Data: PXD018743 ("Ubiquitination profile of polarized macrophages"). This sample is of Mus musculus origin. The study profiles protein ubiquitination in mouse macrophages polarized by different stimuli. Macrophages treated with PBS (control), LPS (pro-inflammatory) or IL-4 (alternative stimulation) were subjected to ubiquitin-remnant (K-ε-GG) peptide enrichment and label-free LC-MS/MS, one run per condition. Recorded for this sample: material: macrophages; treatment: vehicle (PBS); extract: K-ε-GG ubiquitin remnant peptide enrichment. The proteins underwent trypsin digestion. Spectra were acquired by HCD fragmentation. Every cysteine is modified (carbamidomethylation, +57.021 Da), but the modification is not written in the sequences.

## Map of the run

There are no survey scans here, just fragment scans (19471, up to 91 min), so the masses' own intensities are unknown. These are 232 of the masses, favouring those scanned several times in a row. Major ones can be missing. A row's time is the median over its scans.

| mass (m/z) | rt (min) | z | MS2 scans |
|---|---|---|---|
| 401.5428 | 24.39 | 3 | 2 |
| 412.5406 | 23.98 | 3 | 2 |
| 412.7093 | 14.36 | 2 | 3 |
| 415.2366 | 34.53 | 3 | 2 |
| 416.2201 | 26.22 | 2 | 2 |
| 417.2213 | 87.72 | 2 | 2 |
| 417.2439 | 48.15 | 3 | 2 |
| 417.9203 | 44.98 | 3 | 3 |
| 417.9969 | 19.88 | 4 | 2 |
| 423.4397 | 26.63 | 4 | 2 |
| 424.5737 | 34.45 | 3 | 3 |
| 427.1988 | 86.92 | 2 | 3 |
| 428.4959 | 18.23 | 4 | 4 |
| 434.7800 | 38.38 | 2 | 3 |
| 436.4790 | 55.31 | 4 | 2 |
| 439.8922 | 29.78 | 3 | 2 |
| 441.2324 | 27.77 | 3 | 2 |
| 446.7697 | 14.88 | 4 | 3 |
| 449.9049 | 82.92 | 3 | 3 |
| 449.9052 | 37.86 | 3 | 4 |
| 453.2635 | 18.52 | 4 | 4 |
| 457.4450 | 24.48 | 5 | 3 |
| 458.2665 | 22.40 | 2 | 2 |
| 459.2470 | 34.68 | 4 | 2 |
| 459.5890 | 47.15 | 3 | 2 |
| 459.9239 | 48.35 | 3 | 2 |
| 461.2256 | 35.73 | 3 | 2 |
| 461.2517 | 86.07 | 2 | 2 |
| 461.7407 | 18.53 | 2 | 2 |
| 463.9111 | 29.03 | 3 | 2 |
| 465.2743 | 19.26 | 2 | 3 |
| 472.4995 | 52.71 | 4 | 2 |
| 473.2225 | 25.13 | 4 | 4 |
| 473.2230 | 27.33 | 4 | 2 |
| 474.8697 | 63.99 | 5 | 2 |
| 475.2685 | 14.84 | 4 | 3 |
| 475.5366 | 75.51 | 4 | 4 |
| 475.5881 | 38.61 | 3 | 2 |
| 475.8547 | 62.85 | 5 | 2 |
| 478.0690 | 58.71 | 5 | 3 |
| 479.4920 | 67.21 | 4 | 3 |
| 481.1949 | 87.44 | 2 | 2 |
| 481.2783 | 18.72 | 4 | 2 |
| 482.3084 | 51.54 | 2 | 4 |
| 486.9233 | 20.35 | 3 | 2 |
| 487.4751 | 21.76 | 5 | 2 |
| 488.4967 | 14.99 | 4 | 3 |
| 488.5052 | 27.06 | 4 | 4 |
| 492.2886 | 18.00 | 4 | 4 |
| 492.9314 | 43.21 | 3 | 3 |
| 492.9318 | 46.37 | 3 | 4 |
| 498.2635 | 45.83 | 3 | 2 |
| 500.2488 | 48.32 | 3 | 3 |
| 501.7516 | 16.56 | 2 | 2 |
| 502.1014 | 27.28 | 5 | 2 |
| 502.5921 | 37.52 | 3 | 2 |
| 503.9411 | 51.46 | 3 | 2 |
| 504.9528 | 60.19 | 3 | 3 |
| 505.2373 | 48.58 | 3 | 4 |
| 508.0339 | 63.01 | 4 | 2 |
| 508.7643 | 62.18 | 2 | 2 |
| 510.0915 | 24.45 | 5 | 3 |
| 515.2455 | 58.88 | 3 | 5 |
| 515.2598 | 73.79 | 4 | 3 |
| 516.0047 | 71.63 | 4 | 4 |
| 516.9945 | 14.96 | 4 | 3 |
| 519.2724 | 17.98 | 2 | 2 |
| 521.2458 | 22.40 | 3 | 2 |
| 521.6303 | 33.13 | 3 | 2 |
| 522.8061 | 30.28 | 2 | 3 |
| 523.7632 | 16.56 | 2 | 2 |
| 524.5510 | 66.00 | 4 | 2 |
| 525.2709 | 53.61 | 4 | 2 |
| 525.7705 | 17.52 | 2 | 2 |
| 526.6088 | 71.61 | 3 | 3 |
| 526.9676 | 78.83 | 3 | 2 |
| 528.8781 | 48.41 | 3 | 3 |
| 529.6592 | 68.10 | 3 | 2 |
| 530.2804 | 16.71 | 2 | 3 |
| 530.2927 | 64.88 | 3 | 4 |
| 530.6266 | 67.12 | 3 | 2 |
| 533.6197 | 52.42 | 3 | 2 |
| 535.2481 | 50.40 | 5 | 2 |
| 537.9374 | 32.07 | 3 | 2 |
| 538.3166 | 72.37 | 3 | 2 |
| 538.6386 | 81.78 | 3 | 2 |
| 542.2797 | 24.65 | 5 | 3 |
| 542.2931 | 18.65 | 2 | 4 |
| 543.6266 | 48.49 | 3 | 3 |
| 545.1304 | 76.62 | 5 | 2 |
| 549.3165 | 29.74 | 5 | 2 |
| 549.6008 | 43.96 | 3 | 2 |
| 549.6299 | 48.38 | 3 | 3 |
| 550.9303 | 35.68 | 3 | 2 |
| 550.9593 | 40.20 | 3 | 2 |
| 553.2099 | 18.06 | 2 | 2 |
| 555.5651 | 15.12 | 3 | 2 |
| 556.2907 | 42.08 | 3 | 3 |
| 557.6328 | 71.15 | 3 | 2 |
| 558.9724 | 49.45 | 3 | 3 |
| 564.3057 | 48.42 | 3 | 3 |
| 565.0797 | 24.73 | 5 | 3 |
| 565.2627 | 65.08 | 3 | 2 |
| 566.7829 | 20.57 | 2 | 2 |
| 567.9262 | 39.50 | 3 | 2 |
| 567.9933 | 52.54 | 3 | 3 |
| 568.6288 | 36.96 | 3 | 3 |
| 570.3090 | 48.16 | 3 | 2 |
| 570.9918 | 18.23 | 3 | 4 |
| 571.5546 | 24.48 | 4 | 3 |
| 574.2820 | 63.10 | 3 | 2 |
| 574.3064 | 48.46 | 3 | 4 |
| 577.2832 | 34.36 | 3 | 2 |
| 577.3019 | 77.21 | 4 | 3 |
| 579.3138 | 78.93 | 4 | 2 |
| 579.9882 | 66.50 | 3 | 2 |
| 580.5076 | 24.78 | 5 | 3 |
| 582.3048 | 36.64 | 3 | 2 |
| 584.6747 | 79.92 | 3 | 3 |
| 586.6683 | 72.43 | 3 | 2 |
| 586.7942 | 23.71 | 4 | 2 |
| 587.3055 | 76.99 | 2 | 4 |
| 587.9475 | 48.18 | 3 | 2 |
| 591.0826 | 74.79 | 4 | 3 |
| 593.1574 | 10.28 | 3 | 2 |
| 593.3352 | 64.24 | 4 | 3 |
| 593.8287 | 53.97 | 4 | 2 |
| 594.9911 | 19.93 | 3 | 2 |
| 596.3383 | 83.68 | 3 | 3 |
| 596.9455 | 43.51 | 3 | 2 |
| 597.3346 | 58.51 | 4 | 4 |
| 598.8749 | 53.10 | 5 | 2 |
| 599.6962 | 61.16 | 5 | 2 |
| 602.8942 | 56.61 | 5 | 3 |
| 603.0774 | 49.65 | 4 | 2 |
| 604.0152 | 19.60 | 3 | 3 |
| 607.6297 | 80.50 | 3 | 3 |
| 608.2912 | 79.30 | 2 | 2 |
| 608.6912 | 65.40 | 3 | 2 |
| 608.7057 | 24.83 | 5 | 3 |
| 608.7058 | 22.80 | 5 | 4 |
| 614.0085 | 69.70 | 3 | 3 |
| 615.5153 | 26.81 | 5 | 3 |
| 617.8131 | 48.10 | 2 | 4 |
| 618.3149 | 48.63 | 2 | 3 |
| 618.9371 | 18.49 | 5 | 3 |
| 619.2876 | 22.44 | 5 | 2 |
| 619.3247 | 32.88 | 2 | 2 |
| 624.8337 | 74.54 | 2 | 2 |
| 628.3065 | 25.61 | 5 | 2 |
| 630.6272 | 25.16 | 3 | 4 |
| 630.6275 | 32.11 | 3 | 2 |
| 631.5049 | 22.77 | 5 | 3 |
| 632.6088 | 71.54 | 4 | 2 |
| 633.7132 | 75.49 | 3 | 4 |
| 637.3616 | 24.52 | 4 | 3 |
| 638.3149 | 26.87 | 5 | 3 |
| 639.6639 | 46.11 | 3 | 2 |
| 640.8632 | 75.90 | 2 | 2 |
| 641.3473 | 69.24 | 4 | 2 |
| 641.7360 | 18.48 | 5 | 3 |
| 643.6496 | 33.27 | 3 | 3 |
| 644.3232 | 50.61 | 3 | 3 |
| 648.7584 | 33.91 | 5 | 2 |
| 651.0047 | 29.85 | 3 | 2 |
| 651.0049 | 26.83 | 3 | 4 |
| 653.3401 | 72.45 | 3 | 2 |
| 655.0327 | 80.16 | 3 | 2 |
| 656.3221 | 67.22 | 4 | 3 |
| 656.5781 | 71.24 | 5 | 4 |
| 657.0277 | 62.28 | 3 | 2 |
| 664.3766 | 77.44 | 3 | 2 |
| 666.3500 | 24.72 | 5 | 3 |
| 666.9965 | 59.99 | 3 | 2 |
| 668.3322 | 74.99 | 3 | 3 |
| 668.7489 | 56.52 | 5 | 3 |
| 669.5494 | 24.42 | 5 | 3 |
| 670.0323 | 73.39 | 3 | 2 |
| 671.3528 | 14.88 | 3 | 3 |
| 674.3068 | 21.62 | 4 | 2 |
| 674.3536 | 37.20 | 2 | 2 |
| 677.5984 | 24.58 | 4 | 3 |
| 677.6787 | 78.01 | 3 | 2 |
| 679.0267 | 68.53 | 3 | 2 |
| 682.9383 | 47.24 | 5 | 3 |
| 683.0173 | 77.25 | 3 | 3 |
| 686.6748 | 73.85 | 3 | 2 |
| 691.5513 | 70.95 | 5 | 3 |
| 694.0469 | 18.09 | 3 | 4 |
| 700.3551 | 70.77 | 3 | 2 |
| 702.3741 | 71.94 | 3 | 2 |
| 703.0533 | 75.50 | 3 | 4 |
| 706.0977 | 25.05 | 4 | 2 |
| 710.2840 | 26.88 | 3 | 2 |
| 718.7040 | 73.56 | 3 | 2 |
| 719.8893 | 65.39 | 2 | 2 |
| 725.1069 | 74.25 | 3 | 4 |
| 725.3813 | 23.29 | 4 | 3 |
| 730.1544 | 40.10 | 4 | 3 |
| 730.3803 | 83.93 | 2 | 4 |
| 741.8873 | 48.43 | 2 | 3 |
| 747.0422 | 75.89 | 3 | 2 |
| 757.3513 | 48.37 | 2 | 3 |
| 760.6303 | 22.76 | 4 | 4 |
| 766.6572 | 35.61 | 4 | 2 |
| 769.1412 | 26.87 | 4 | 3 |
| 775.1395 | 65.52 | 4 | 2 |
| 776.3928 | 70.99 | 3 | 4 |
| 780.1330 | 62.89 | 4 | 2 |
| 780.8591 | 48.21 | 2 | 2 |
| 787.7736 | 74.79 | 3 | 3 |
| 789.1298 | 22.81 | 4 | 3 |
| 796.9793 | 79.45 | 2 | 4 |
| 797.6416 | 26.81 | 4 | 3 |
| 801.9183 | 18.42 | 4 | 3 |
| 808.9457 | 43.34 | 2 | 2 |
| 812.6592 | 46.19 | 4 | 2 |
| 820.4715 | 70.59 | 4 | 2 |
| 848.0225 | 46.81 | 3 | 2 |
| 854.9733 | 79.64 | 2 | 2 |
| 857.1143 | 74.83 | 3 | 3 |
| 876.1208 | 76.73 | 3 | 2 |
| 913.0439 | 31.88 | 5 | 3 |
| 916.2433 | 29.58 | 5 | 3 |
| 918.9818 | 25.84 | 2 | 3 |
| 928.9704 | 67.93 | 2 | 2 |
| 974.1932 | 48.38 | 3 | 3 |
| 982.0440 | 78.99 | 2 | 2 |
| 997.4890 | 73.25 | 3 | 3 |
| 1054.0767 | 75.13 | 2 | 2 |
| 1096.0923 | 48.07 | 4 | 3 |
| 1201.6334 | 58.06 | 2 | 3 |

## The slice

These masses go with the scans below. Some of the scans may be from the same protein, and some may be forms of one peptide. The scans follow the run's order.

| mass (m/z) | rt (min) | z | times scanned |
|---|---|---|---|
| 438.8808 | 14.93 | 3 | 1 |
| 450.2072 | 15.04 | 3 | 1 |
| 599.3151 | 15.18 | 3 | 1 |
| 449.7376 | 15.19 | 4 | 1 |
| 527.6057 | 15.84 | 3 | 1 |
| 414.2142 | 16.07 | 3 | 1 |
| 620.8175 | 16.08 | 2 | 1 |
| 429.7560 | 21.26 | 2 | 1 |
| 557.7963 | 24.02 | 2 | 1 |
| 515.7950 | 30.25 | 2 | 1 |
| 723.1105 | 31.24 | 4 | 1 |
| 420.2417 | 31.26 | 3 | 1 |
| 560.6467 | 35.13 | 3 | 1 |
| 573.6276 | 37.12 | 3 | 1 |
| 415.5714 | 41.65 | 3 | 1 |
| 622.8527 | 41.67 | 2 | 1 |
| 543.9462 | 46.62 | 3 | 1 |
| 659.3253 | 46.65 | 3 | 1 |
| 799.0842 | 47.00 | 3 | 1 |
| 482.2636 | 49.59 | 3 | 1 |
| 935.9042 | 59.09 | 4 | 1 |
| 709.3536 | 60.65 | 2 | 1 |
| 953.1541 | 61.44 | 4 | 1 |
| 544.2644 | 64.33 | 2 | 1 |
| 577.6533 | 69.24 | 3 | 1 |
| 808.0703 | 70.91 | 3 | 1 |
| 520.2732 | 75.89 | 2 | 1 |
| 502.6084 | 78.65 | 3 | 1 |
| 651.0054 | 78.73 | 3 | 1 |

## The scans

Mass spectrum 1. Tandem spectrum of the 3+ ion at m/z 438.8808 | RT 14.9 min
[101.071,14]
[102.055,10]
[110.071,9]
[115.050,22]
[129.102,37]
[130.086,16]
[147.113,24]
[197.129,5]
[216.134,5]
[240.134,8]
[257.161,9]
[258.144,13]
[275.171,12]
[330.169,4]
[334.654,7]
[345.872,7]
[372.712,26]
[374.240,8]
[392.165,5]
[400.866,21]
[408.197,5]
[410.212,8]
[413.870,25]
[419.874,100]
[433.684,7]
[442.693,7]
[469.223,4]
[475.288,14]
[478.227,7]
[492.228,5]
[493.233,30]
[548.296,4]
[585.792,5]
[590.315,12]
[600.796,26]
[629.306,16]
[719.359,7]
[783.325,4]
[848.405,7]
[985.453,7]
Matched peaks: 147.113 = y1 +K, 275.171 = y2 +Q, 374.240 = y3 +V, 475.288 = y4 +T, 590.315 = y5 +D, 719.359 = y6 +E, 848.405 = y7 +E, 985.453 = y8 +H, 493.233 = y8++, 129.102 = y1-H2O, 130.086 = y1-NH3, 257.161 = y2-H2O, 258.144 = y2-NH3, 101.071 = Q immonium, 102.055 = E immonium, 110.071 = H immonium
Interpretation: SK(gg)HEEDTVQK (0.99)
Protein: Rab3 GTPase-activating protein non-catalytic subunit (Rab3gap2, Q8BMG7)

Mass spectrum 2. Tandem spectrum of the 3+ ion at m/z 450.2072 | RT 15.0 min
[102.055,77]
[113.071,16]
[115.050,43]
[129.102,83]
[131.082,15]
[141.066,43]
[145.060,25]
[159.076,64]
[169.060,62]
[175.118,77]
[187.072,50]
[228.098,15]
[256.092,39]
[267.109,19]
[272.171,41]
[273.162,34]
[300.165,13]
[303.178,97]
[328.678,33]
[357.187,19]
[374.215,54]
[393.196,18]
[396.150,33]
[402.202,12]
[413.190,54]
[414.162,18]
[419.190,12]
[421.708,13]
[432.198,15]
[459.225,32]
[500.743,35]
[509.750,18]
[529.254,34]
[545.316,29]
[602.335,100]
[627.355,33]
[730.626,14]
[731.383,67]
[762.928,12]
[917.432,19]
Matched peaks: 175.118 = y1 +R, 303.178 = y2 +Q, 545.316 = y3 +K(gg), 273.162 = y3++, 602.335 = y4 +G, 731.383 = y5 +E, 459.225 = y7++ +GE, 509.750 = y8++ +T, 187.072 = b2 +EG, 357.187 = y5-H2O++, 421.708 = y6-H2O++, 500.743 = y8-H2O++, 529.254 = y9-H2O++, 169.060 = b2-H2O, 256.092 = b3-H2O, 414.162 = b5-H2O, 102.055 = a1, 159.076 = a2, 145.060 = int. GS, 272.171 = int. GK(gg)-CO, 300.165 = int. GK(gg)
Interpretation: EGSGTGEEGK(gg)QR (0.99)
Protein: Exocyst complex component 8 (Exoc8, Q6PGF7)

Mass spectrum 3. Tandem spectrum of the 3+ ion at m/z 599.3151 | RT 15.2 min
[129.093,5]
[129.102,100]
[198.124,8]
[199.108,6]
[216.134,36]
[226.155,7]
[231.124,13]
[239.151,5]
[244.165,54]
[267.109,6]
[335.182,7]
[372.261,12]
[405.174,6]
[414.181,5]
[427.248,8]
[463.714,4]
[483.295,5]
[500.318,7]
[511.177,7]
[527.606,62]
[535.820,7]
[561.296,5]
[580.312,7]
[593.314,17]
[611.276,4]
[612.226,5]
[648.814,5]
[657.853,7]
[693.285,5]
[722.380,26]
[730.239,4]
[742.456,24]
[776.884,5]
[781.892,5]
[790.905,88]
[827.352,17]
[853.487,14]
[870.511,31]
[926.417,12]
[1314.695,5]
Matched peaks: 244.165 = y2 +PK, 372.261 = y3 +K, 500.318 = y4 +Q, 742.456 = y5 +K(gg), 870.511 = y6 +Q, 535.820 = y8++ +TV, 1314.695 = y10 +ED, 657.853 = y10++, 722.380 = y11++ +E, 790.905 = y12++ +H, 527.606 = y12+++, 216.134 = b2 +SK, 611.276 = b5 +HEE, 827.352 = b7 +DT, 414.181 = b7++, 926.417 = b8 +V, 463.714 = b8++, 648.814 = b10++ +QK(gg), 776.884 = b12++ +QK, 129.102 = y1-H2O, 226.155 = y2-H2O, 483.295 = y4-NH3, 853.487 = y6-NH3, 427.248 = y6-NH3++, 781.892 = y12-H2O++, 198.124 = b2-H2O, 199.108 = b2-NH3, 335.182 = b3-H2O, 405.174 = b7-H2O++, 593.314 = precursor-H2O+++, 267.109 = int. HE, 511.177 = int. HEED
Interpretation: SKHEEDTVQK(gg)QKPK (0.99)
Protein: Rab3 GTPase-activating protein non-catalytic subunit (Rab3gap2, Q8BMG7)

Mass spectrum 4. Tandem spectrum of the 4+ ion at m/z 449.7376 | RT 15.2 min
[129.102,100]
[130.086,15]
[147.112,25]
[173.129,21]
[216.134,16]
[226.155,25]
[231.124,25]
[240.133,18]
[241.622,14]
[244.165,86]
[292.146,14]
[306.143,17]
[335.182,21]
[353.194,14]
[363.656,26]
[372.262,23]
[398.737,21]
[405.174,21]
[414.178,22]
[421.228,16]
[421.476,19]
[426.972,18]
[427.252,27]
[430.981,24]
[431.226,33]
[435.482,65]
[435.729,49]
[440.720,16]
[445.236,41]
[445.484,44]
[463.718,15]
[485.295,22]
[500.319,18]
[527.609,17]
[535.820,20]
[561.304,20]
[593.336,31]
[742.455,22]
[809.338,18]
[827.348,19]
The same neutral mass as scan 3, at another charge and at about the same time. Recurring here: scan 3's b7++, b8++, y2, y3, y4, y5, y8++ and y12+++.
Matched peaks: 147.112 = y1 +K, 244.165 = y2 +P, 372.262 = y3 +K, 500.319 = y4 +Q, 742.455 = y5 +K(gg), 485.295 = y7++ +VQ, 535.820 = y8++ +T, 593.336 = y9++ +D, 527.609 = y12+++ +HEE, 216.134 = b2 +SK, 353.194 = b3 +H, 241.622 = b4++ +E, 306.143 = b5++ +E, 363.656 = b6++ +D, 827.348 = b7 +T, 414.178 = b7++, 463.718 = b8++ +V, 129.102 = y1-H2O, 130.086 = y1-NH3, 226.155 = y2-H2O, 427.252 = y6-NH3++, 335.182 = b3-H2O, 809.338 = b7-H2O, 405.174 = b7-H2O++, 445.236 = precursor-H2O++++, 445.484 = precursor-NH3++++
Interpretation: SKHEEDTVQK(gg)QKPK (0.98)
Protein: Rab3 GTPase-activating protein non-catalytic subunit (Rab3gap2, Q8BMG7)

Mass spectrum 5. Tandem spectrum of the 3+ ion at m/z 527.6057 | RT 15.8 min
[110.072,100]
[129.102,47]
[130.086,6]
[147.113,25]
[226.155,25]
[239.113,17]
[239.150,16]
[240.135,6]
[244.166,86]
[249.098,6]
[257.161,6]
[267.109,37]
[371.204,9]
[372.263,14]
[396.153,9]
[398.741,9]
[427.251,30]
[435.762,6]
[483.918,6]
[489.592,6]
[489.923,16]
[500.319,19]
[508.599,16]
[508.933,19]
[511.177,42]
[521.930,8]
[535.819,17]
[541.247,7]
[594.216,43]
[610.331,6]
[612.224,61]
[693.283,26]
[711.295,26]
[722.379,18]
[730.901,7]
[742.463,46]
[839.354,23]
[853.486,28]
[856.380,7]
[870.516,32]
Against scan 4, the neutral mass is about 215.13 Da lighter. Shared peaks include scan 4's y1, y2, y3, y4, y5 and y8++. Shifted by that mass: that scan's b7 to 612.224 (b5 here).
Matched peaks: 147.113 = y1 +K, 244.166 = y2 +P, 372.263 = y3 +K, 500.319 = y4 +Q, 742.463 = y5 +K(gg), 870.516 = y6 +Q, 435.762 = y6++, 535.819 = y8++ +TV, 722.379 = y11++ +EED, 267.109 = b2 +HE, 396.153 = b3 +E, 511.177 = b4 +D, 612.224 = b5 +T, 711.295 = b6 +V, 839.354 = b7 +Q, 541.247 = b8++ +K(gg), 129.102 = y1-H2O, 130.086 = y1-NH3, 226.155 = y2-H2O, 853.486 = y6-NH3, 427.251 = y6-NH3++, 249.098 = b2-H2O, 594.216 = b5-H2O, 693.283 = b6-H2O, 239.113 = a2, 521.930 = precursor-NH3+++, 257.161 = int. QK, 371.204 = int. QK(gg), 110.072 = H immonium
Interpretation: HEEDTVQK(gg)QKPK (0.99)
Protein: Rab3 GTPase-activating protein non-catalytic subunit (Rab3gap2, Q8BMG7)

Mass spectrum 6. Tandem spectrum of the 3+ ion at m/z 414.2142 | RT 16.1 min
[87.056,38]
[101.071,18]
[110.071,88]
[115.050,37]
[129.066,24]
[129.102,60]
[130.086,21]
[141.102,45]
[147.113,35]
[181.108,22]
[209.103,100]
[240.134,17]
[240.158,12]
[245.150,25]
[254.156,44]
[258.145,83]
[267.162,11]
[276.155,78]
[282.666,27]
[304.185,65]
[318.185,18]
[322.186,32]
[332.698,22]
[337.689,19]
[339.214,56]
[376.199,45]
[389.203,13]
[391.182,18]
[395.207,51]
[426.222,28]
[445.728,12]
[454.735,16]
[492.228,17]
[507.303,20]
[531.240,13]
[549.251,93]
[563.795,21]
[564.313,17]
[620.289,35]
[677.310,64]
Matched peaks: 147.113 = y1 +K, 276.155 = y2 +E, 391.182 = y3 +D, 492.228 = y4 +T, 549.251 = y5 +G, 620.289 = y6 +A, 677.310 = y7 +G, 209.103 = b2 +HA, 322.186 = b3 +L, 282.666 = b4++ +K(gg), 129.102 = y1-H2O, 130.086 = y1-NH3, 258.145 = y2-H2O, 531.240 = y5-H2O, 337.689 = b6-H2O++, 181.108 = a2, 101.071 = int. GA-CO, 129.066 = int. GA, 110.071 = H immonium
Interpretation: HALK(gg)GAGTDEK (0.99)
Protein: Annexin A5 (Anxa5, P48036)

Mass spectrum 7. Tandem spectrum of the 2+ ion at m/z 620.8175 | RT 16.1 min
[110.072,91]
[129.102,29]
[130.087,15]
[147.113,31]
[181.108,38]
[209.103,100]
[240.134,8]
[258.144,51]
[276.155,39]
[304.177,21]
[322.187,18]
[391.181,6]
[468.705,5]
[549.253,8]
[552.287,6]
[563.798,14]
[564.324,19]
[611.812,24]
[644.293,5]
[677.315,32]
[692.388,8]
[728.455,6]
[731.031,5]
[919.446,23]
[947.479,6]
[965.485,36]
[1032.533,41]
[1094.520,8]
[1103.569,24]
The same neutral mass as scan 6, at another charge and at about the same time. Shared peaks include scan 6's b2, b3, y1, y2, y3, y5 and y7.
Matched peaks: 147.113 = y1 +K, 276.155 = y2 +E, 391.181 = y3 +D, 549.253 = y5 +GT, 677.315 = y7 +GA, 919.446 = y8 +K(gg), 1032.533 = y9 +L, 1103.569 = y10 +A, 552.287 = y10++, 209.103 = b2 +HA, 322.187 = b3 +L, 564.324 = b4 +K(gg), 692.388 = b6 +GA, 965.485 = b9 +GTD, 1094.520 = b10 +E, 129.102 = y1-H2O, 130.087 = y1-NH3, 258.144 = y2-H2O, 304.177 = b3-H2O, 947.479 = b9-H2O, 181.108 = a2, 611.812 = precursor-H2O++, 110.072 = H immonium
Interpretation: HALK(gg)GAGTDEK (0.99)
Protein: Annexin A5 (Anxa5, P48036)

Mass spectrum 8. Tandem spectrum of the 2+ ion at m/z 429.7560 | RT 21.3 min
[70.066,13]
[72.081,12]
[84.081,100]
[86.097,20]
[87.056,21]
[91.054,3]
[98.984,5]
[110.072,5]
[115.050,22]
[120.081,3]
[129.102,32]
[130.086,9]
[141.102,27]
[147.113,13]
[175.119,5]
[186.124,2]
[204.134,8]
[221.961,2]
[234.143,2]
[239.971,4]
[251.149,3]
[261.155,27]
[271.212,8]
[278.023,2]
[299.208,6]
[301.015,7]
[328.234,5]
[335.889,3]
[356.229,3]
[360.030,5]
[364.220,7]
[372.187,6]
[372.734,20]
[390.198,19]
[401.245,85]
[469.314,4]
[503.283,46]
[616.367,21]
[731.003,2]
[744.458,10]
Matched peaks: 147.113 = y1 +K, 204.134 = y2 +G, 261.155 = y3 +G, 390.198 = y4 +E, 503.283 = y5 +L, 616.367 = y6 +L, 356.229 = b2 +K(gg)L, 469.314 = b3 +L, 129.102 = y1-H2O, 130.086 = y1-NH3, 186.124 = y2-H2O, 372.187 = y4-H2O, 328.234 = a2, 84.081 = K-NH3 immonium, 86.097 = L/I immonium
Interpretation: K(gg)LLEGGK (0.99)
Protein: Rab3 GTPase-activating protein non-catalytic subunit (Rab3gap2, Q8BMG7)

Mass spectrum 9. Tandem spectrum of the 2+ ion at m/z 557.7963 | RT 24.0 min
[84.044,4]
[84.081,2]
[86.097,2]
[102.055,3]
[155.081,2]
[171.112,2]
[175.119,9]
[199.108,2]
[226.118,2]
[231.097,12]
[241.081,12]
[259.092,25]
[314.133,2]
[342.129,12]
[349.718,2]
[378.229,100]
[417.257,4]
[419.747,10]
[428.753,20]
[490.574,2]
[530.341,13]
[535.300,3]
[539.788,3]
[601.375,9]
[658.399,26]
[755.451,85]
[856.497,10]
Matched peaks: 175.119 = y1 +R, 417.257 = y2 +K(gg), 530.341 = y3 +L, 601.375 = y4 +A, 658.399 = y5 +G, 755.451 = y6 +P, 378.229 = y6++, 856.497 = y7 +T, 428.753 = y7++, 259.092 = b2 +EE, 419.747 = y7-H2O++, 241.081 = b2-H2O, 342.129 = b3-H2O, 102.055 = a1, 231.097 = a2, 155.081 = int. PG, 171.112 = int. TP-CO, 199.108 = int. TP, 226.118 = int. PGA, 84.044 = E-H2O immonium, 86.097 = L/I immonium
Interpretation: EETPGALK(gg)R (0.99)
Protein: Rab3 GTPase-activating protein non-catalytic subunit (Rab3gap2, Q8BMG7)

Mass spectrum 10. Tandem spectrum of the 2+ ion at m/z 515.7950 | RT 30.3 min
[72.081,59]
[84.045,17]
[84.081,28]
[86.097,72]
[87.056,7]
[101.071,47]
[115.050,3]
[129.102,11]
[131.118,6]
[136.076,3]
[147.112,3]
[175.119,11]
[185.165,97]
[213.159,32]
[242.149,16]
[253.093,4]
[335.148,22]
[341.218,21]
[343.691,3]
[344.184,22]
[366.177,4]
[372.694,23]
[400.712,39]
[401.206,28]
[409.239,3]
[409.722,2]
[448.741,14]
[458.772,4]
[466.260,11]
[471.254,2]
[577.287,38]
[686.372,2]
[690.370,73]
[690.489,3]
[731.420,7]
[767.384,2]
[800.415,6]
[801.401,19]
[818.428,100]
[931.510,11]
Matched peaks: 175.119 = y1 +R, 335.148 = y2 +C, 577.287 = y3 +K(gg), 690.370 = y4 +L, 818.428 = y5 +Q, 409.722 = y5++, 931.510 = y6 +L, 466.260 = y6++, 213.159 = b2 +VL, 341.218 = b3 +Q, 801.401 = y5-NH3, 401.206 = y5-NH3++, 185.165 = a2, 242.149 = int. LQ, 72.081 = V immonium, 84.045 = Q-NH3 immonium, 86.097 = L/I immonium, 101.071 = Q immonium
Interpretation: VLQLK(gg)CR (0.99)
Protein: Rab3 GTPase-activating protein non-catalytic subunit (Rab3gap2, Q8BMG7)

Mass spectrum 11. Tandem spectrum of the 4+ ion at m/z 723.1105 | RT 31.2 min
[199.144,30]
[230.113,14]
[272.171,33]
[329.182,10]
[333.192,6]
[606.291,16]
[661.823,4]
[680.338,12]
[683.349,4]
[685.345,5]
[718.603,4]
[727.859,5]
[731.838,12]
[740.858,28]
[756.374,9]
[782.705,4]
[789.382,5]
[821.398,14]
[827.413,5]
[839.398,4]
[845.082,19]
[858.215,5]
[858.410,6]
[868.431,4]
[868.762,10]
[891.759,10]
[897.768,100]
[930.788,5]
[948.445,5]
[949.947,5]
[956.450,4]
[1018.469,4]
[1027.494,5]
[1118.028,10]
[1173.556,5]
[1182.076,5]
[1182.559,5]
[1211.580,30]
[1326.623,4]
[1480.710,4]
Matched peaks: 333.192 = y2 +WK, 685.345 = y5 +NTH, 756.374 = y6 +A, 827.413 = y7 +A, 956.450 = y8 +E, 1027.494 = y9 +A, 1211.580 = y11 +PS, 606.291 = y11++, 1326.623 = y12 +D, 727.859 = y13++ +K, 949.947 = y16++ +SK(gg)D, 1018.469 = y17++ +H, 1118.028 = y19++ +AQ, 1182.076 = y20++ +Q, 821.398 = y21+++ +V, 845.082 = y22+++ +A, 868.762 = y23+++ +A, 897.768 = y24+++ +S, 930.788 = y25+++ +V, 199.144 = b2 +VV, 1173.556 = y20-NH3++, 718.603 = precursor-H2O++++, 230.113 = int. SAA, 329.182 = int. VSAA
Interpretation: VVSAAVQAQHSK(gg)DKDPSAEAANTHWK (0.85) / VVSAAVQAQHSKDK(gg)DPSAEAANTHWK (0.10)
Too few site-determining ions to place the modification firmly.
Protein: Rab3 GTPase-activating protein non-catalytic subunit (Rab3gap2, Q8BMG7)

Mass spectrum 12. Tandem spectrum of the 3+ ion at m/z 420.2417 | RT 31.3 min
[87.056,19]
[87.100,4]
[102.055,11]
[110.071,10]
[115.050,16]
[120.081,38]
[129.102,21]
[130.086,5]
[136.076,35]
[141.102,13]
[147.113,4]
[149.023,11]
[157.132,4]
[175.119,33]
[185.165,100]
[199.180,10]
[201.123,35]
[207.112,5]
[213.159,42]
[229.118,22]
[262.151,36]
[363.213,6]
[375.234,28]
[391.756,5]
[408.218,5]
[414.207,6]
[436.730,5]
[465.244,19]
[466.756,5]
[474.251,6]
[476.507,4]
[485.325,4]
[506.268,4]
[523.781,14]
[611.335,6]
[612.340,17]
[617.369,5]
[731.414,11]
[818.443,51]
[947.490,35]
Matched peaks: 175.119 = y1 +R, 262.151 = y2 +S, 375.234 = y3 +I, 617.369 = y4 +K(gg), 731.414 = y5 +N, 818.443 = y6 +S, 947.490 = y7 +E, 474.251 = y7++, 523.781 = y8++ +V, 213.159 = b2 +VL, 465.244 = y7-H2O++, 185.165 = a2, 201.123 = int. IS, 229.118 = int. VE, 87.056 = N immonium, 102.055 = E immonium
Interpretation: VLVESNK(gg)ISR (0.99)
Protein: Copper-transporting ATPase 1 (Atp7a, Q64430)

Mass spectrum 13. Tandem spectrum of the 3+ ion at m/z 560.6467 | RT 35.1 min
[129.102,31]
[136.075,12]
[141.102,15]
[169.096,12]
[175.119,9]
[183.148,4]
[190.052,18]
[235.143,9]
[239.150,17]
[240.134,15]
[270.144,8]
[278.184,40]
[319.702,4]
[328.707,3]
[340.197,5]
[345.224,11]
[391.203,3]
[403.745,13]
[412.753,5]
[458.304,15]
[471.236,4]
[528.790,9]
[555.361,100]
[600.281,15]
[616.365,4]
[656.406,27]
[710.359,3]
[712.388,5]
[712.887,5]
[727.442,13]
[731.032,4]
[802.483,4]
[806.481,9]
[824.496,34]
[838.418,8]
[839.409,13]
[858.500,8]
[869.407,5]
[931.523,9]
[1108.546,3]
Matched peaks: 175.119 = y1 +R, 345.224 = y3 +AV, 458.304 = y4 +L, 555.361 = y5 +P, 278.184 = y5++, 656.406 = y6 +T, 328.707 = y6++, 727.442 = y7 +A, 824.496 = y8 +P, 412.753 = y8++, 712.388 = y12++, 319.702 = y6-H2O++, 806.481 = y8-H2O, 403.745 = y8-H2O++, 239.150 = b2-H2O, 240.134 = b2-NH3, 169.096 = b3-NH3++, 710.359 = b5-NH3, 838.418 = b6-H2O, 839.409 = b6-NH3, 1108.546 = b9-NH3, 270.144 = int. PAT, 340.197 = int. PK(gg), 471.236 = int. PK(gg)M, 600.281 = int. PK(gg)ME, 712.887 = y12++ 13C
Interpretation: QKPK(gg)MEPATPLAVR (0.99)
Protein: Rab3 GTPase-activating protein non-catalytic subunit (Rab3gap2, Q8BMG7)

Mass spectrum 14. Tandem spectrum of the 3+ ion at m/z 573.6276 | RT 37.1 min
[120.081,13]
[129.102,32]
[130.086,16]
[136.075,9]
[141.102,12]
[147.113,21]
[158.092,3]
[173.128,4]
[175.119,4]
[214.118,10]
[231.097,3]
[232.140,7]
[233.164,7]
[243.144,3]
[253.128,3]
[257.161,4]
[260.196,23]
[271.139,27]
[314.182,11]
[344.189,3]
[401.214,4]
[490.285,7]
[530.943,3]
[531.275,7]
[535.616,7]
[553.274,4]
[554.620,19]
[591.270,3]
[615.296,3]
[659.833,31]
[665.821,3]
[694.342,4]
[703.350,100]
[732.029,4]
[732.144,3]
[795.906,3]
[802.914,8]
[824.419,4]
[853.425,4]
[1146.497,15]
Matched peaks: 147.113 = y1 +K, 260.196 = y2 +I, 490.285 = y4 +TE, 853.425 = y7 +SFE, 659.833 = y11++, 703.350 = y12++ +S, 824.419 = y13++ +K(gg), 314.182 = b2 +AK(gg), 401.214 = b3 +S, 615.296 = b10++, 665.821 = b11++ +T, 129.102 = y1-H2O, 130.086 = y1-NH3, 694.342 = y12-H2O++, 231.097 = int. ET, 553.274 = int. PRPDS, 120.081 = F immonium
Interpretation: AK(gg)SPRPDSFETEIK (0.99)
Protein: Rab3 GTPase-activating protein non-catalytic subunit (Rab3gap2, Q8BMG7)

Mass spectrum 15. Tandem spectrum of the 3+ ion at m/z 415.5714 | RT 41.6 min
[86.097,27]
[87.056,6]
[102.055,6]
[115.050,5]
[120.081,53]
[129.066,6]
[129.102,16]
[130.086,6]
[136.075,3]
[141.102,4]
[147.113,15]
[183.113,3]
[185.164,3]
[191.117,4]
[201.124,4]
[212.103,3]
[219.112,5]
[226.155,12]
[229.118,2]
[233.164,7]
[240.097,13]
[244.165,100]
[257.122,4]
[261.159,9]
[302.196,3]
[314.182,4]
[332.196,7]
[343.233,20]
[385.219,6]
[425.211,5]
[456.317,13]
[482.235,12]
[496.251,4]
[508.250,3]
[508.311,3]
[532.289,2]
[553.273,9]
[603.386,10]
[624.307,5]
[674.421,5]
Matched peaks: 147.113 = y1 +K, 244.165 = y2 +P, 343.233 = y3 +V, 456.317 = y4 +L, 603.386 = y5 +F, 302.196 = y5++, 674.421 = y6 +A, 129.102 = y1-H2O, 130.086 = y1-NH3, 226.155 = y2-H2O, 240.097 = b2-H2O, 482.235 = b3-H2O, 553.273 = b4-H2O, 624.307 = b5-H2O, 102.055 = a1, 191.117 = int. AF-CO, 219.112 = int. AF, 233.164 = int. FL-CO, 261.159 = int. FL, 314.182 = int. K(gg)A, 332.196 = int. AFL, 385.219 = int. K(gg)AA, 532.289 = int. K(gg)AAF, 86.097 = L/I immonium, 120.081 = F immonium
Interpretation: EQK(gg)AAFLVPK (0.99)
Protein: a variant or close relative of Rab3 GTPase-activating protein non-catalytic subunit (Rab3gap2, Q8BMG7)

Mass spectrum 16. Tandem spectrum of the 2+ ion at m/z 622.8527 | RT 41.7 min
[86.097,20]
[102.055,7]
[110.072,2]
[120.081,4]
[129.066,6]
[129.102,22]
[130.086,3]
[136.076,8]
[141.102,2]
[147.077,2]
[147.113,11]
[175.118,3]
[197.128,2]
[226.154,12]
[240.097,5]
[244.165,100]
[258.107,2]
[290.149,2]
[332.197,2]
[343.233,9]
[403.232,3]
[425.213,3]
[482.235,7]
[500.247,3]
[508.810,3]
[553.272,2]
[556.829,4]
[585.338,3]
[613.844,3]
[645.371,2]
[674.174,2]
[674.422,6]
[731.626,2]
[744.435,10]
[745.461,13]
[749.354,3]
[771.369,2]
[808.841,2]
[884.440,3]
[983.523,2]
The same neutral mass as scan 15, in a different charge state and at about the same time. Recurring here: scan 15's y1, y2, y3 and y6.
Matched peaks: 147.113 = y1 +K, 244.165 = y2 +P, 343.233 = y3 +V, 674.422 = y6 +AFL, 745.461 = y7 +A, 258.107 = b2 +EQ, 500.247 = b3 +K(gg), 129.102 = y1-H2O, 130.086 = y1-NH3, 226.154 = y2-H2O, 240.097 = b2-H2O, 482.235 = b3-H2O, 553.272 = b4-H2O, 771.369 = b6-H2O, 983.523 = b8-H2O, 102.055 = a1, 613.844 = precursor-H2O++, 197.128 = int. VP, 290.149 = int. AAF, 332.197 = int. AFL, 403.232 = int. AAFL, 86.097 = L/I immonium, 120.081 = F immonium
Interpretation: EQK(gg)AAFLVPK (0.99)
Protein: a variant or close relative of Rab3 GTPase-activating protein non-catalytic subunit (Rab3gap2, Q8BMG7)

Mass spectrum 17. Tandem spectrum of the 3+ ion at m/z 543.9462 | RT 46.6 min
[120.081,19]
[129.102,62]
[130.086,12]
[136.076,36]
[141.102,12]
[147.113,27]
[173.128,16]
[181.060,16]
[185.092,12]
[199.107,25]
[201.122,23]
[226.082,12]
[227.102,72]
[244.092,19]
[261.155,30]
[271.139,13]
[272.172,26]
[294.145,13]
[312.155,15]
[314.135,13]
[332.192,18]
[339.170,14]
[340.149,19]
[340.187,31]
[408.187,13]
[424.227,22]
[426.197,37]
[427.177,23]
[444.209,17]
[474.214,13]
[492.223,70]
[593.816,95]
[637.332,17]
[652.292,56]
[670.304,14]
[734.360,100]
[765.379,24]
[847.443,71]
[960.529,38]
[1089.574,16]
Matched peaks: 147.113 = y1 +K, 261.155 = y2 +N, 332.192 = y3 +A, 492.223 = y4 +C, 734.360 = y5 +K(gg), 847.443 = y6 +L, 424.227 = y6++, 960.529 = y7 +L, 1089.574 = y8 +E, 593.816 = y9++ +P, 637.332 = y10++ +S, 244.092 = b2 +QD, 444.209 = b4 +LS, 670.304 = b6 +PE, 129.102 = y1-H2O, 130.086 = y1-NH3, 474.214 = y4-H2O, 226.082 = b2-H2O, 339.170 = b3-H2O, 340.149 = b3-NH3, 426.197 = b4-H2O, 652.292 = b6-H2O, 765.379 = b7-H2O, 173.128 = int. LS-CO, 185.092 = int. SP, 199.107 = int. PE-CO, 201.122 = int. LS, 227.102 = int. PE, 314.135 = int. SPE, 340.187 = int. PEL
Interpretation: QDLSPELLK(gg)CANK (0.99)
Protein: Rab3 GTPase-activating protein non-catalytic subunit (Rab3gap2, Q8BMG7)

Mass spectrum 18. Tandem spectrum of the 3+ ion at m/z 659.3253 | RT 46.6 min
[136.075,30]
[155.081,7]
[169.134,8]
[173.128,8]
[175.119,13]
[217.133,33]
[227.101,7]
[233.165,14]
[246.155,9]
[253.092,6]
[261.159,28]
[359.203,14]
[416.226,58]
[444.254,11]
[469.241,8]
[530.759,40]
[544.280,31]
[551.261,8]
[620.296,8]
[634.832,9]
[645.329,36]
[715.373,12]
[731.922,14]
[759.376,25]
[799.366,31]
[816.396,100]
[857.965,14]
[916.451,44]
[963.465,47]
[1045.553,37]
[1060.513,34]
Matched peaks: 175.119 = y1 +R, 359.203 = y3 +PS, 416.226 = y4 +G, 544.280 = y5 +Q, 645.329 = y6 +T, 759.376 = y7 +N, 816.396 = y8 +G, 963.465 = y9 +F, 1060.513 = y10 +P, 530.759 = y10++, 916.451 = b8, 799.366 = y8-NH3, 169.134 = a2, 155.081 = int. GP, 227.101 = int. PE, 469.241 = int. PEK(gg)
Interpretation: VPEK(gg)GGFSPFGNTQGPSR (0.99)
Protein: Rab3 GTPase-activating protein non-catalytic subunit (Rab3gap2, Q8BMG7)

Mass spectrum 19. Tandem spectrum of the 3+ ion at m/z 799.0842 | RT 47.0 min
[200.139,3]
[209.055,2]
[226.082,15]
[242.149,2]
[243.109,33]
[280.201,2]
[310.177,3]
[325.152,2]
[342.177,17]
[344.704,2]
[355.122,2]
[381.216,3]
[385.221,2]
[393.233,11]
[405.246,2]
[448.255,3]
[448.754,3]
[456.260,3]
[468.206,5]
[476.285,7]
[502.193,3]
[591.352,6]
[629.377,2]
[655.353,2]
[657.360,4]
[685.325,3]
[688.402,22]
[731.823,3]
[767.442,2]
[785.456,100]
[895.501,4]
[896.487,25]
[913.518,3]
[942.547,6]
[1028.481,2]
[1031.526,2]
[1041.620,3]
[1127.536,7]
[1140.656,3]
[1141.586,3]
Matched peaks: 310.177 = y2 +YK, 381.216 = y3 +A, 591.352 = y5 +PL, 688.402 = y6 +P, 344.704 = y6++, 785.456 = y7 +P, 393.233 = y7++, 913.518 = y8 +Q, 1140.656 = y10 +NI, 243.109 = b2 +NQ, 342.177 = b3 +V, 655.353 = b5 +AK(gg), 685.325 = b13++, 476.285 = y4-H2O, 896.487 = y8-NH3, 448.754 = y8-NH3++, 226.082 = b2-NH3, 325.152 = b3-NH3, 242.149 = int. IQ, 385.221 = int. AK(gg)A, 456.260 = int. AK(gg)AA
Interpretation: NQVAK(gg)AAASGNENIQPPPLAYK (0.99)
Protein: Rab3 GTPase-activating protein non-catalytic subunit (Rab3gap2, Q8BMG7)

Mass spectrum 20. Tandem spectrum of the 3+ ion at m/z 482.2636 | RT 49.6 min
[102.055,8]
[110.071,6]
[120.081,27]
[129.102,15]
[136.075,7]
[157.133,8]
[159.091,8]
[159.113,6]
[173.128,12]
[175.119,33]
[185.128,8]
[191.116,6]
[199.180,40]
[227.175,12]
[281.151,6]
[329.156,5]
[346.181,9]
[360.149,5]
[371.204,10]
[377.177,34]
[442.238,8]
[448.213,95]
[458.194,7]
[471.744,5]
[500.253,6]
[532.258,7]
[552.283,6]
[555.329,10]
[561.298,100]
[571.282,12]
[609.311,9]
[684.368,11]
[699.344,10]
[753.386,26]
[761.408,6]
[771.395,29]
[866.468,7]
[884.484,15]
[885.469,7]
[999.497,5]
Matched peaks: 175.119 = y1 +R, 377.177 = y3 +SD, 448.213 = y4 +A, 561.298 = y5 +L, 281.151 = y5++, 761.408 = y7 +SI, 371.204 = b2 +K(gg)Q, 442.238 = b3 +A, 555.329 = b4 +L, 684.368 = b5 +E, 771.395 = b6 +S, 884.484 = b7 +I, 360.149 = y3-NH3, 753.386 = b6-H2O, 866.468 = b7-H2O, 157.133 = int. AL-CO, 185.128 = int. AL, 199.180 = int. IL-CO, 227.175 = int. IL, 102.055 = E immonium
Interpretation: K(gg)QALESILASDR (0.99)
Protein: Rab3 GTPase-activating protein non-catalytic subunit (Rab3gap2, Q8BMG7)

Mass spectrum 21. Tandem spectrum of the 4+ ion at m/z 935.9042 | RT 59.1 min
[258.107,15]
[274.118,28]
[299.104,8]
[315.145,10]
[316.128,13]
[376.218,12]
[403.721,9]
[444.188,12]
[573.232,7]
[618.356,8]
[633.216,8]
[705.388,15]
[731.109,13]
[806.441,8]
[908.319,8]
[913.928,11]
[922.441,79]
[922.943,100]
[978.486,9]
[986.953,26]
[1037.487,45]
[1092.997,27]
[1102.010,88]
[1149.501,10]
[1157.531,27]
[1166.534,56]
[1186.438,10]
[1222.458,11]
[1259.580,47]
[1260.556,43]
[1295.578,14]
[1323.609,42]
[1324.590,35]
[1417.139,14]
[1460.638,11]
Matched peaks: 376.218 = y3 +TQK, 618.356 = y4 +K(gg), 705.388 = y5 +S, 806.441 = y6 +T, 403.721 = y6++, 922.441 = y15++, 986.953 = y16++ +E, 1037.487 = y17++ +T, 1102.010 = y18++ +E, 1166.534 = y19++ +E, 1259.580 = y20++ +W, 1323.609 = y22++ +GA, 908.319 = b8, 1222.458 = b11 +WGA, 913.928 = y15-NH3++, 1092.997 = y18-H2O++, 1157.531 = y19-H2O++, 258.107 = b3-H2O, 444.188 = b4-H2O, 573.232 = b5-H2O, 274.118 = int. SW, 315.145 = int. WGA, 316.128 = int. WE, 922.943 = y15++ 13C
Interpretation: TSSWEDDSWGAWEETEPREPEEEGNTSK(gg)TQK isolated at M+1 (0.90)
Protein: Rab3 GTPase-activating protein non-catalytic subunit (Rab3gap2, Q8BMG7)

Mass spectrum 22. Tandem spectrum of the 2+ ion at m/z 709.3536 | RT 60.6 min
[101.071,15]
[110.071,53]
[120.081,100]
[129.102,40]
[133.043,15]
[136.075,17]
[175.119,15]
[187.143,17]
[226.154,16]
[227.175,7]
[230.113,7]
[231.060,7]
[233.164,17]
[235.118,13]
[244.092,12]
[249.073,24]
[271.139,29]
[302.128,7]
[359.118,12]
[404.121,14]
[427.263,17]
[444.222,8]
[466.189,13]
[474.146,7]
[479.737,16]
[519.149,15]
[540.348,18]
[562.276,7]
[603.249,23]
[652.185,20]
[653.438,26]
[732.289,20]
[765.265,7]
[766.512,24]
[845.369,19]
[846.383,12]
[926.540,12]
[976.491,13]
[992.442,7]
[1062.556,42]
Matched peaks: 249.073 = y2 +DD, 652.185 = y6, 765.265 = y7 +L, 427.263 = b3 +K(gg)AL, 540.348 = b4 +L, 653.438 = b5 +L, 766.512 = b6 +L, 926.540 = b7 +C, 231.060 = y2-H2O, 474.146 = y5-H2O, 244.092 = int. GGE, 359.118 = int. GGED, 404.121 = int. CGGE, 444.222 = int. LLCG, 133.043 = C(cam) immonium
Interpretation: K(gg)ALLLLCGGEDD (0.99)
Protein: Annexin A5 (Anxa5, P48036)

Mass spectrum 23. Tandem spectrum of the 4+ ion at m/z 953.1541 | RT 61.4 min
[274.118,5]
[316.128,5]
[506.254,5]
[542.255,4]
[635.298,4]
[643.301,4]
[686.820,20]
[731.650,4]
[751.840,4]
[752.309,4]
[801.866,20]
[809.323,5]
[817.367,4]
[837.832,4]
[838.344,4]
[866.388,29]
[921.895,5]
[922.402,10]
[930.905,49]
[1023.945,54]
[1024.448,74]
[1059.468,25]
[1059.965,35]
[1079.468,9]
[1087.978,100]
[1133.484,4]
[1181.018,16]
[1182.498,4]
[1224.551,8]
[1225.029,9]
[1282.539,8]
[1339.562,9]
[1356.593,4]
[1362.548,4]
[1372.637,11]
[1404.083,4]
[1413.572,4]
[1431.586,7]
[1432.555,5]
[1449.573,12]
Matched peaks: 506.254 = y5, 635.298 = y6 +E, 1372.637 = y12, 686.820 = y12++, 801.866 = y14++ +TE, 866.388 = y15++ +E, 930.905 = y16++ +E, 1023.945 = y17++ +W, 1059.468 = y18++ +A, 1087.978 = y19++ +G, 1181.018 = y20++ +W, 1339.562 = y23++ +DDS, 1404.083 = y24++ +E, 542.255 = b4, 643.301 = b5 +T, 817.367 = b7 +SS, 1362.548 = b11, 1449.573 = b12 +S, 921.895 = y16-H2O++, 922.402 = y16-NH3++, 1079.468 = y19-NH3++, 1432.555 = b12-NH3, 809.323 = b13-H2O++, 837.832 = b14-H2O++, 274.118 = int. SW, 316.128 = int. WE, 1024.448 = y17++ 13C, 1059.965 = y18++ 13C
Interpretation: DPSK(gg)TSSWEDDSWGAWEETEPREPEEEGNTSK (0.99)
Protein: Rab3 GTPase-activating protein non-catalytic subunit (Rab3gap2, Q8BMG7)

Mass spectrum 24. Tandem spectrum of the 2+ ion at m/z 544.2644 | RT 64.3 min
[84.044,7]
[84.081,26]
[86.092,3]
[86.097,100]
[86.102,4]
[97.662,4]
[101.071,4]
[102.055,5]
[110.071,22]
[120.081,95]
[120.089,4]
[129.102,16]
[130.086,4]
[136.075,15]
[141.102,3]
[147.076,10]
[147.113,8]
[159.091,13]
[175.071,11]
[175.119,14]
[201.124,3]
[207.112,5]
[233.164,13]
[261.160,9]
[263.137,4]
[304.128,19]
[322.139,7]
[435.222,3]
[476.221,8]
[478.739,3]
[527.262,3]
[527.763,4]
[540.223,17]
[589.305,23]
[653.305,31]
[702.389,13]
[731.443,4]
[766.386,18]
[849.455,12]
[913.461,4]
Matched peaks: 175.119 = y1 +R, 540.223 = y3 +M(ox)W(diox), 653.305 = y4 +I, 766.386 = y5 +L, 913.461 = y6 +F, 175.071 = b2 +SS, 322.139 = b3 +F, 435.222 = b4 +L, 476.221 = y3-CH4SO, 589.305 = y4-CH4SO, 702.389 = y5-CH4SO, 849.455 = y6-CH4SO, 304.128 = b3-H2O, 147.076 = a2, 233.164 = int. FL-CO, 261.160 = int. FL, 86.097 = L/I immonium, 120.081 = F immonium, 159.091 = W immonium
Interpretation: SSFLIM(ox)W(diox)R (0.90)
Protein: Vacuolar protein-sorting-associated protein 25 (Vps25, Q9CQ80)

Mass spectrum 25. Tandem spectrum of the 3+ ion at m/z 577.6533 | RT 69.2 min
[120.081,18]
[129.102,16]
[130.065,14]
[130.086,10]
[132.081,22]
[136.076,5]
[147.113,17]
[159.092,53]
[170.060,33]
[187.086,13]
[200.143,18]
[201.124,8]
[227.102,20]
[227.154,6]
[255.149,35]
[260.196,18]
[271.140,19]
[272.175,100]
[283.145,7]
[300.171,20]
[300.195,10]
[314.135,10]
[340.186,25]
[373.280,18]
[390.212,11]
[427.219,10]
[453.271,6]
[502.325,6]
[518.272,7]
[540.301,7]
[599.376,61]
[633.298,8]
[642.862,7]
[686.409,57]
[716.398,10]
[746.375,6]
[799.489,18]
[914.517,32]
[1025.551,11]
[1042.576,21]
Matched peaks: 147.113 = y1 +K, 260.196 = y2 +L, 373.280 = y3 +L, 502.325 = y4 +E, 599.376 = y5 +P, 300.195 = y5++, 686.409 = y6 +S, 799.489 = y7 +L, 914.517 = y8 +D, 1042.576 = y9 +Q, 642.862 = y10++ +K(gg), 716.398 = y11++ +F, 300.171 = b2 +WI, 129.102 = y1-H2O, 130.086 = y1-NH3, 1025.551 = y9-NH3, 272.175 = a2, 201.124 = int. LS, 227.102 = int. PE, 314.135 = int. SPE, 340.186 = int. PEL, 390.212 = int. FK(gg), 427.219 = int. LSPE, 453.271 = int. PELL, 518.272 = int. FK(gg)Q, 633.298 = int. FK(gg)QD, 120.081 = F immonium, 159.092 = W immonium
Interpretation: WIFK(gg)QDLSPELLK (0.99)
Protein: Rab3 GTPase-activating protein non-catalytic subunit (Rab3gap2, Q8BMG7)

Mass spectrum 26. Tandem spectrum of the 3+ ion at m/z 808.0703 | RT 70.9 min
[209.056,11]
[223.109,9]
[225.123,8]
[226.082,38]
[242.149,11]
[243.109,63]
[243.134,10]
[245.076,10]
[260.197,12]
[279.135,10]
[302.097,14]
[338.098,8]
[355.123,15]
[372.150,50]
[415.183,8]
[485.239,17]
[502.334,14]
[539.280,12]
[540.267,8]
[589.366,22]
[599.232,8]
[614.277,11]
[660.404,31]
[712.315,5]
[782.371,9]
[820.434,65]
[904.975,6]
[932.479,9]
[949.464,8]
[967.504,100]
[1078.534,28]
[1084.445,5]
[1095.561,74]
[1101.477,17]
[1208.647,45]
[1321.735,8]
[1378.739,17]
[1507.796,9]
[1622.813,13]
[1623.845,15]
Matched peaks: 260.197 = y2 +LK, 502.334 = y3 +K(gg), 589.366 = y4 +S, 660.404 = y5 +A, 820.434 = y6 +C, 967.504 = y7 +F, 1095.561 = y8 +Q, 1208.647 = y9 +L, 1321.735 = y10 +L, 1378.739 = y11 +G, 1507.796 = y12 +E, 1622.813 = y13 +D, 904.975 = y15++ +SV, 243.109 = b2 +NQ, 372.150 = b3 +E, 485.239 = b4 +L, 614.277 = b5 +E, 1101.477 = b10, 1078.534 = y8-NH3, 539.280 = y8-H2O++, 226.082 = b2-NH3, 355.123 = b3-NH3, 782.371 = b7-H2O, 1084.445 = b10-NH3, 225.123 = int. EL-H2O, 242.149 = int. LQ, 243.134 = int. EL, 245.076 = int. DE, 302.097 = int. DEG, 415.183 = int. DEGL
Interpretation: NQELESVDEGLLQFCASK(gg)LK (0.99)
Protein: Rab3 GTPase-activating protein non-catalytic subunit (Rab3gap2, Q8BMG7)

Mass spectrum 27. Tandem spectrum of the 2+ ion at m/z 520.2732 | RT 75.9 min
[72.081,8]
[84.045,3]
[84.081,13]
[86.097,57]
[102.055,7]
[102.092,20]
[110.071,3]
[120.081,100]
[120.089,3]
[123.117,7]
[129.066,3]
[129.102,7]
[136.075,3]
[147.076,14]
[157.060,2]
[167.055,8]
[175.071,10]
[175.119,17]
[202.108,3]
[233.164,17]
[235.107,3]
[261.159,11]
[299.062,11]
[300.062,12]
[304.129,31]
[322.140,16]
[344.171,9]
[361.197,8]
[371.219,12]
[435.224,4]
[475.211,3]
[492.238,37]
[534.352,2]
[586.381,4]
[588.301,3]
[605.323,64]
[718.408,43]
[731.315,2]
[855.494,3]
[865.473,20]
Compared with scan 24, this peptide measures about 47.98 Da lighter. Recurring here: scan 24's b2, b3, b4 and y1. Shifted by that mass: scan 24's y3 to 492.238, y4 to 605.323, y5 to 718.408, y6 to 865.473.
Matched peaks: 175.119 = y1 +R, 361.197 = y2 +W, 492.238 = y3 +M, 605.323 = y4 +I, 718.408 = y5 +L, 865.473 = y6 +F, 175.071 = b2 +SS, 322.140 = b3 +F, 435.224 = b4 +L, 344.171 = y2-NH3, 475.211 = y3-NH3, 588.301 = y4-NH3, 157.060 = b2-H2O, 304.129 = b3-H2O, 147.076 = a2, 233.164 = int. FL-CO, 235.107 = int. SF, 261.159 = int. FL, 86.097 = L/I immonium, 120.081 = F immonium
Interpretation: SSFLIMWR (0.99)
Protein: Vacuolar protein-sorting-associated protein 25 (Vps25, Q9CQ80)

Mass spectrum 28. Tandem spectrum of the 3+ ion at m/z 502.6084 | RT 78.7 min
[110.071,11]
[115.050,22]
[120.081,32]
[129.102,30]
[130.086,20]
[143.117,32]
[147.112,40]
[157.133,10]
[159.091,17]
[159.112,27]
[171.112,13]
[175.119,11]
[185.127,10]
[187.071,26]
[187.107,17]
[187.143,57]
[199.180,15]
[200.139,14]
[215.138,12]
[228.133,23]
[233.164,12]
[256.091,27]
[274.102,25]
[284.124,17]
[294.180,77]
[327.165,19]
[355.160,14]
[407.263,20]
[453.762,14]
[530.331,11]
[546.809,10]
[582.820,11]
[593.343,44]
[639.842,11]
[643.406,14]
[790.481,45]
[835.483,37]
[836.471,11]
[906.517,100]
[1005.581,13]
Matched peaks: 147.112 = y1 +K, 294.180 = y2 +F, 407.263 = y3 +I, 593.343 = y4 +W, 835.483 = y5 +K(gg), 906.517 = y6 +A, 453.762 = y6++, 1005.581 = y7 +V, 546.809 = y8++ +S, 639.842 = y10++ +AD, 115.050 = b2 +GG, 228.133 = b3 +I, 129.102 = y1-H2O, 130.086 = y1-NH3, 200.139 = a3, 143.117 = int. GI-CO, 157.133 = int. IA-CO, 159.112 = int. SV-CO, 171.112 = int. GI, 185.127 = int. IA, 187.071 = int. AD, 187.107 = int. SV, 256.091 = int. ADS-H2O, 274.102 = int. ADS, 120.081 = F immonium, 159.091 = W immonium
Interpretation: GGIADSVAK(gg)WIFK (0.99)
Protein: Rab3 GTPase-activating protein non-catalytic subunit (Rab3gap2, Q8BMG7)

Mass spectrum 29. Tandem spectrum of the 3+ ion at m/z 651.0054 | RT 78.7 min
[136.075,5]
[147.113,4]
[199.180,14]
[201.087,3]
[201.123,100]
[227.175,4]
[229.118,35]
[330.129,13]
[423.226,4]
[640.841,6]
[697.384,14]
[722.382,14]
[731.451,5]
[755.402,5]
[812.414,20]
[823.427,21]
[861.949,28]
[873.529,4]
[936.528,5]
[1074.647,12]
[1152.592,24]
Matched peaks: 147.113 = y1 +K, 423.226 = y3 +FE, 722.382 = y5 +GK(gg), 823.427 = y6 +T, 936.528 = y7 +L, 1152.592 = y9 +SE, 640.841 = y10++ +K, 697.384 = y11++ +L, 812.414 = y13++ +DD, 861.949 = y14++ +V, 229.118 = b2 +DL, 201.123 = a2, 330.129 = int. VDD
Interpretation: DLVDDLKSELTGK(gg)FEK (0.99)
Protein: Annexin A5 (Anxa5, P48036)

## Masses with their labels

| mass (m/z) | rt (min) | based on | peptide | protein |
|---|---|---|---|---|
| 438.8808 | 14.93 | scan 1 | SK(gg)HEEDTVQK | Rab3gap2 |
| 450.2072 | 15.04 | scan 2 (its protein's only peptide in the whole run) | EGSGTGEEGK(gg)QR | Exoc8 (rests on one peptide) |
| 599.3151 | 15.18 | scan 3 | SKHEEDTVQK(gg)QKPK | Rab3gap2 |
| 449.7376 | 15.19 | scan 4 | SKHEEDTVQK(gg)QKPK | Rab3gap2 |
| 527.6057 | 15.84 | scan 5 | HEEDTVQK(gg)QKPK | Rab3gap2 |
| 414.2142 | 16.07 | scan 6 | HALK(gg)GAGTDEK | Anxa5 |
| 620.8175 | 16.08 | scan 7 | HALK(gg)GAGTDEK | Anxa5 |
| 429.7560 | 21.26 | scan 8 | K(gg)LLEGGK | Rab3gap2 |
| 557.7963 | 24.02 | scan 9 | EETPGALK(gg)R | Rab3gap2 |
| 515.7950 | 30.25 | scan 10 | VLQLK(gg)CR | Rab3gap2 |
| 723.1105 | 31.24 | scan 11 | VVSAAVQAQHSK(gg)DKDPSAEAANTHWK (site uncertain) | Rab3gap2 |
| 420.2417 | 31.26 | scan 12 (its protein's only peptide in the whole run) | VLVESNK(gg)ISR | Atp7a (rests on one peptide) |
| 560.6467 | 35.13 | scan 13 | QKPK(gg)MEPATPLAVR | Rab3gap2 |
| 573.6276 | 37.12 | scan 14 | AK(gg)SPRPDSFETEIK | Rab3gap2 |
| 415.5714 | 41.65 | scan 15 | EQK(gg)AAFLVPK | a variant or close relative of Rab3gap2 |
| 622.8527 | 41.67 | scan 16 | EQK(gg)AAFLVPK | a variant or close relative of Rab3gap2 |
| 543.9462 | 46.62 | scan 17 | QDLSPELLK(gg)CANK | Rab3gap2 |
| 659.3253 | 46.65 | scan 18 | VPEK(gg)GGFSPFGNTQGPSR | Rab3gap2 |
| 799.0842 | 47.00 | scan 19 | NQVAK(gg)AAASGNENIQPPPLAYK | Rab3gap2 |
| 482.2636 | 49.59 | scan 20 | K(gg)QALESILASDR | Rab3gap2 |
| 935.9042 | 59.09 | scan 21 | TSSWEDDSWGAWEETEPREPEEEGNTSK(gg)TQK isolated at M+1 | Rab3gap2 |
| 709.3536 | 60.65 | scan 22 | K(gg)ALLLLCGGEDD | Anxa5 |
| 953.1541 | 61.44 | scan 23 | DPSK(gg)TSSWEDDSWGAWEETEPREPEEEGNTSK | Rab3gap2 |
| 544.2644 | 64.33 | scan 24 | SSFLIM(ox)W(diox)R | Vps25 |
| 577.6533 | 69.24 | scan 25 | WIFK(gg)QDLSPELLK | Rab3gap2 |
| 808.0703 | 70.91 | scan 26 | NQELESVDEGLLQFCASK(gg)LK | Rab3gap2 |
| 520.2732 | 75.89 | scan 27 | SSFLIMWR | Vps25 |
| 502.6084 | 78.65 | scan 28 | GGIADSVAK(gg)WIFK | Rab3gap2 |
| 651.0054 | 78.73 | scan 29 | DLVDDLKSELTGK(gg)FEK | Anxa5 |

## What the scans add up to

- Scans 1, 3, 4, 5, 8, 9, 10, 11, 13, 14, 15, 16, 17, 18, 19, 20, 21, 23, 25, 26 and 28: 19 peptides of Rab3 GTPase-activating protein non-catalytic subunit (Rab3gap2, Q8BMG7) or of its close relatives.
- Scans 6, 7, 22 and 29: 3 peptides of Annexin A5 (Anxa5, P48036). These scans cover residues 62-77, 96-106 and 308-319 of its 319 residues.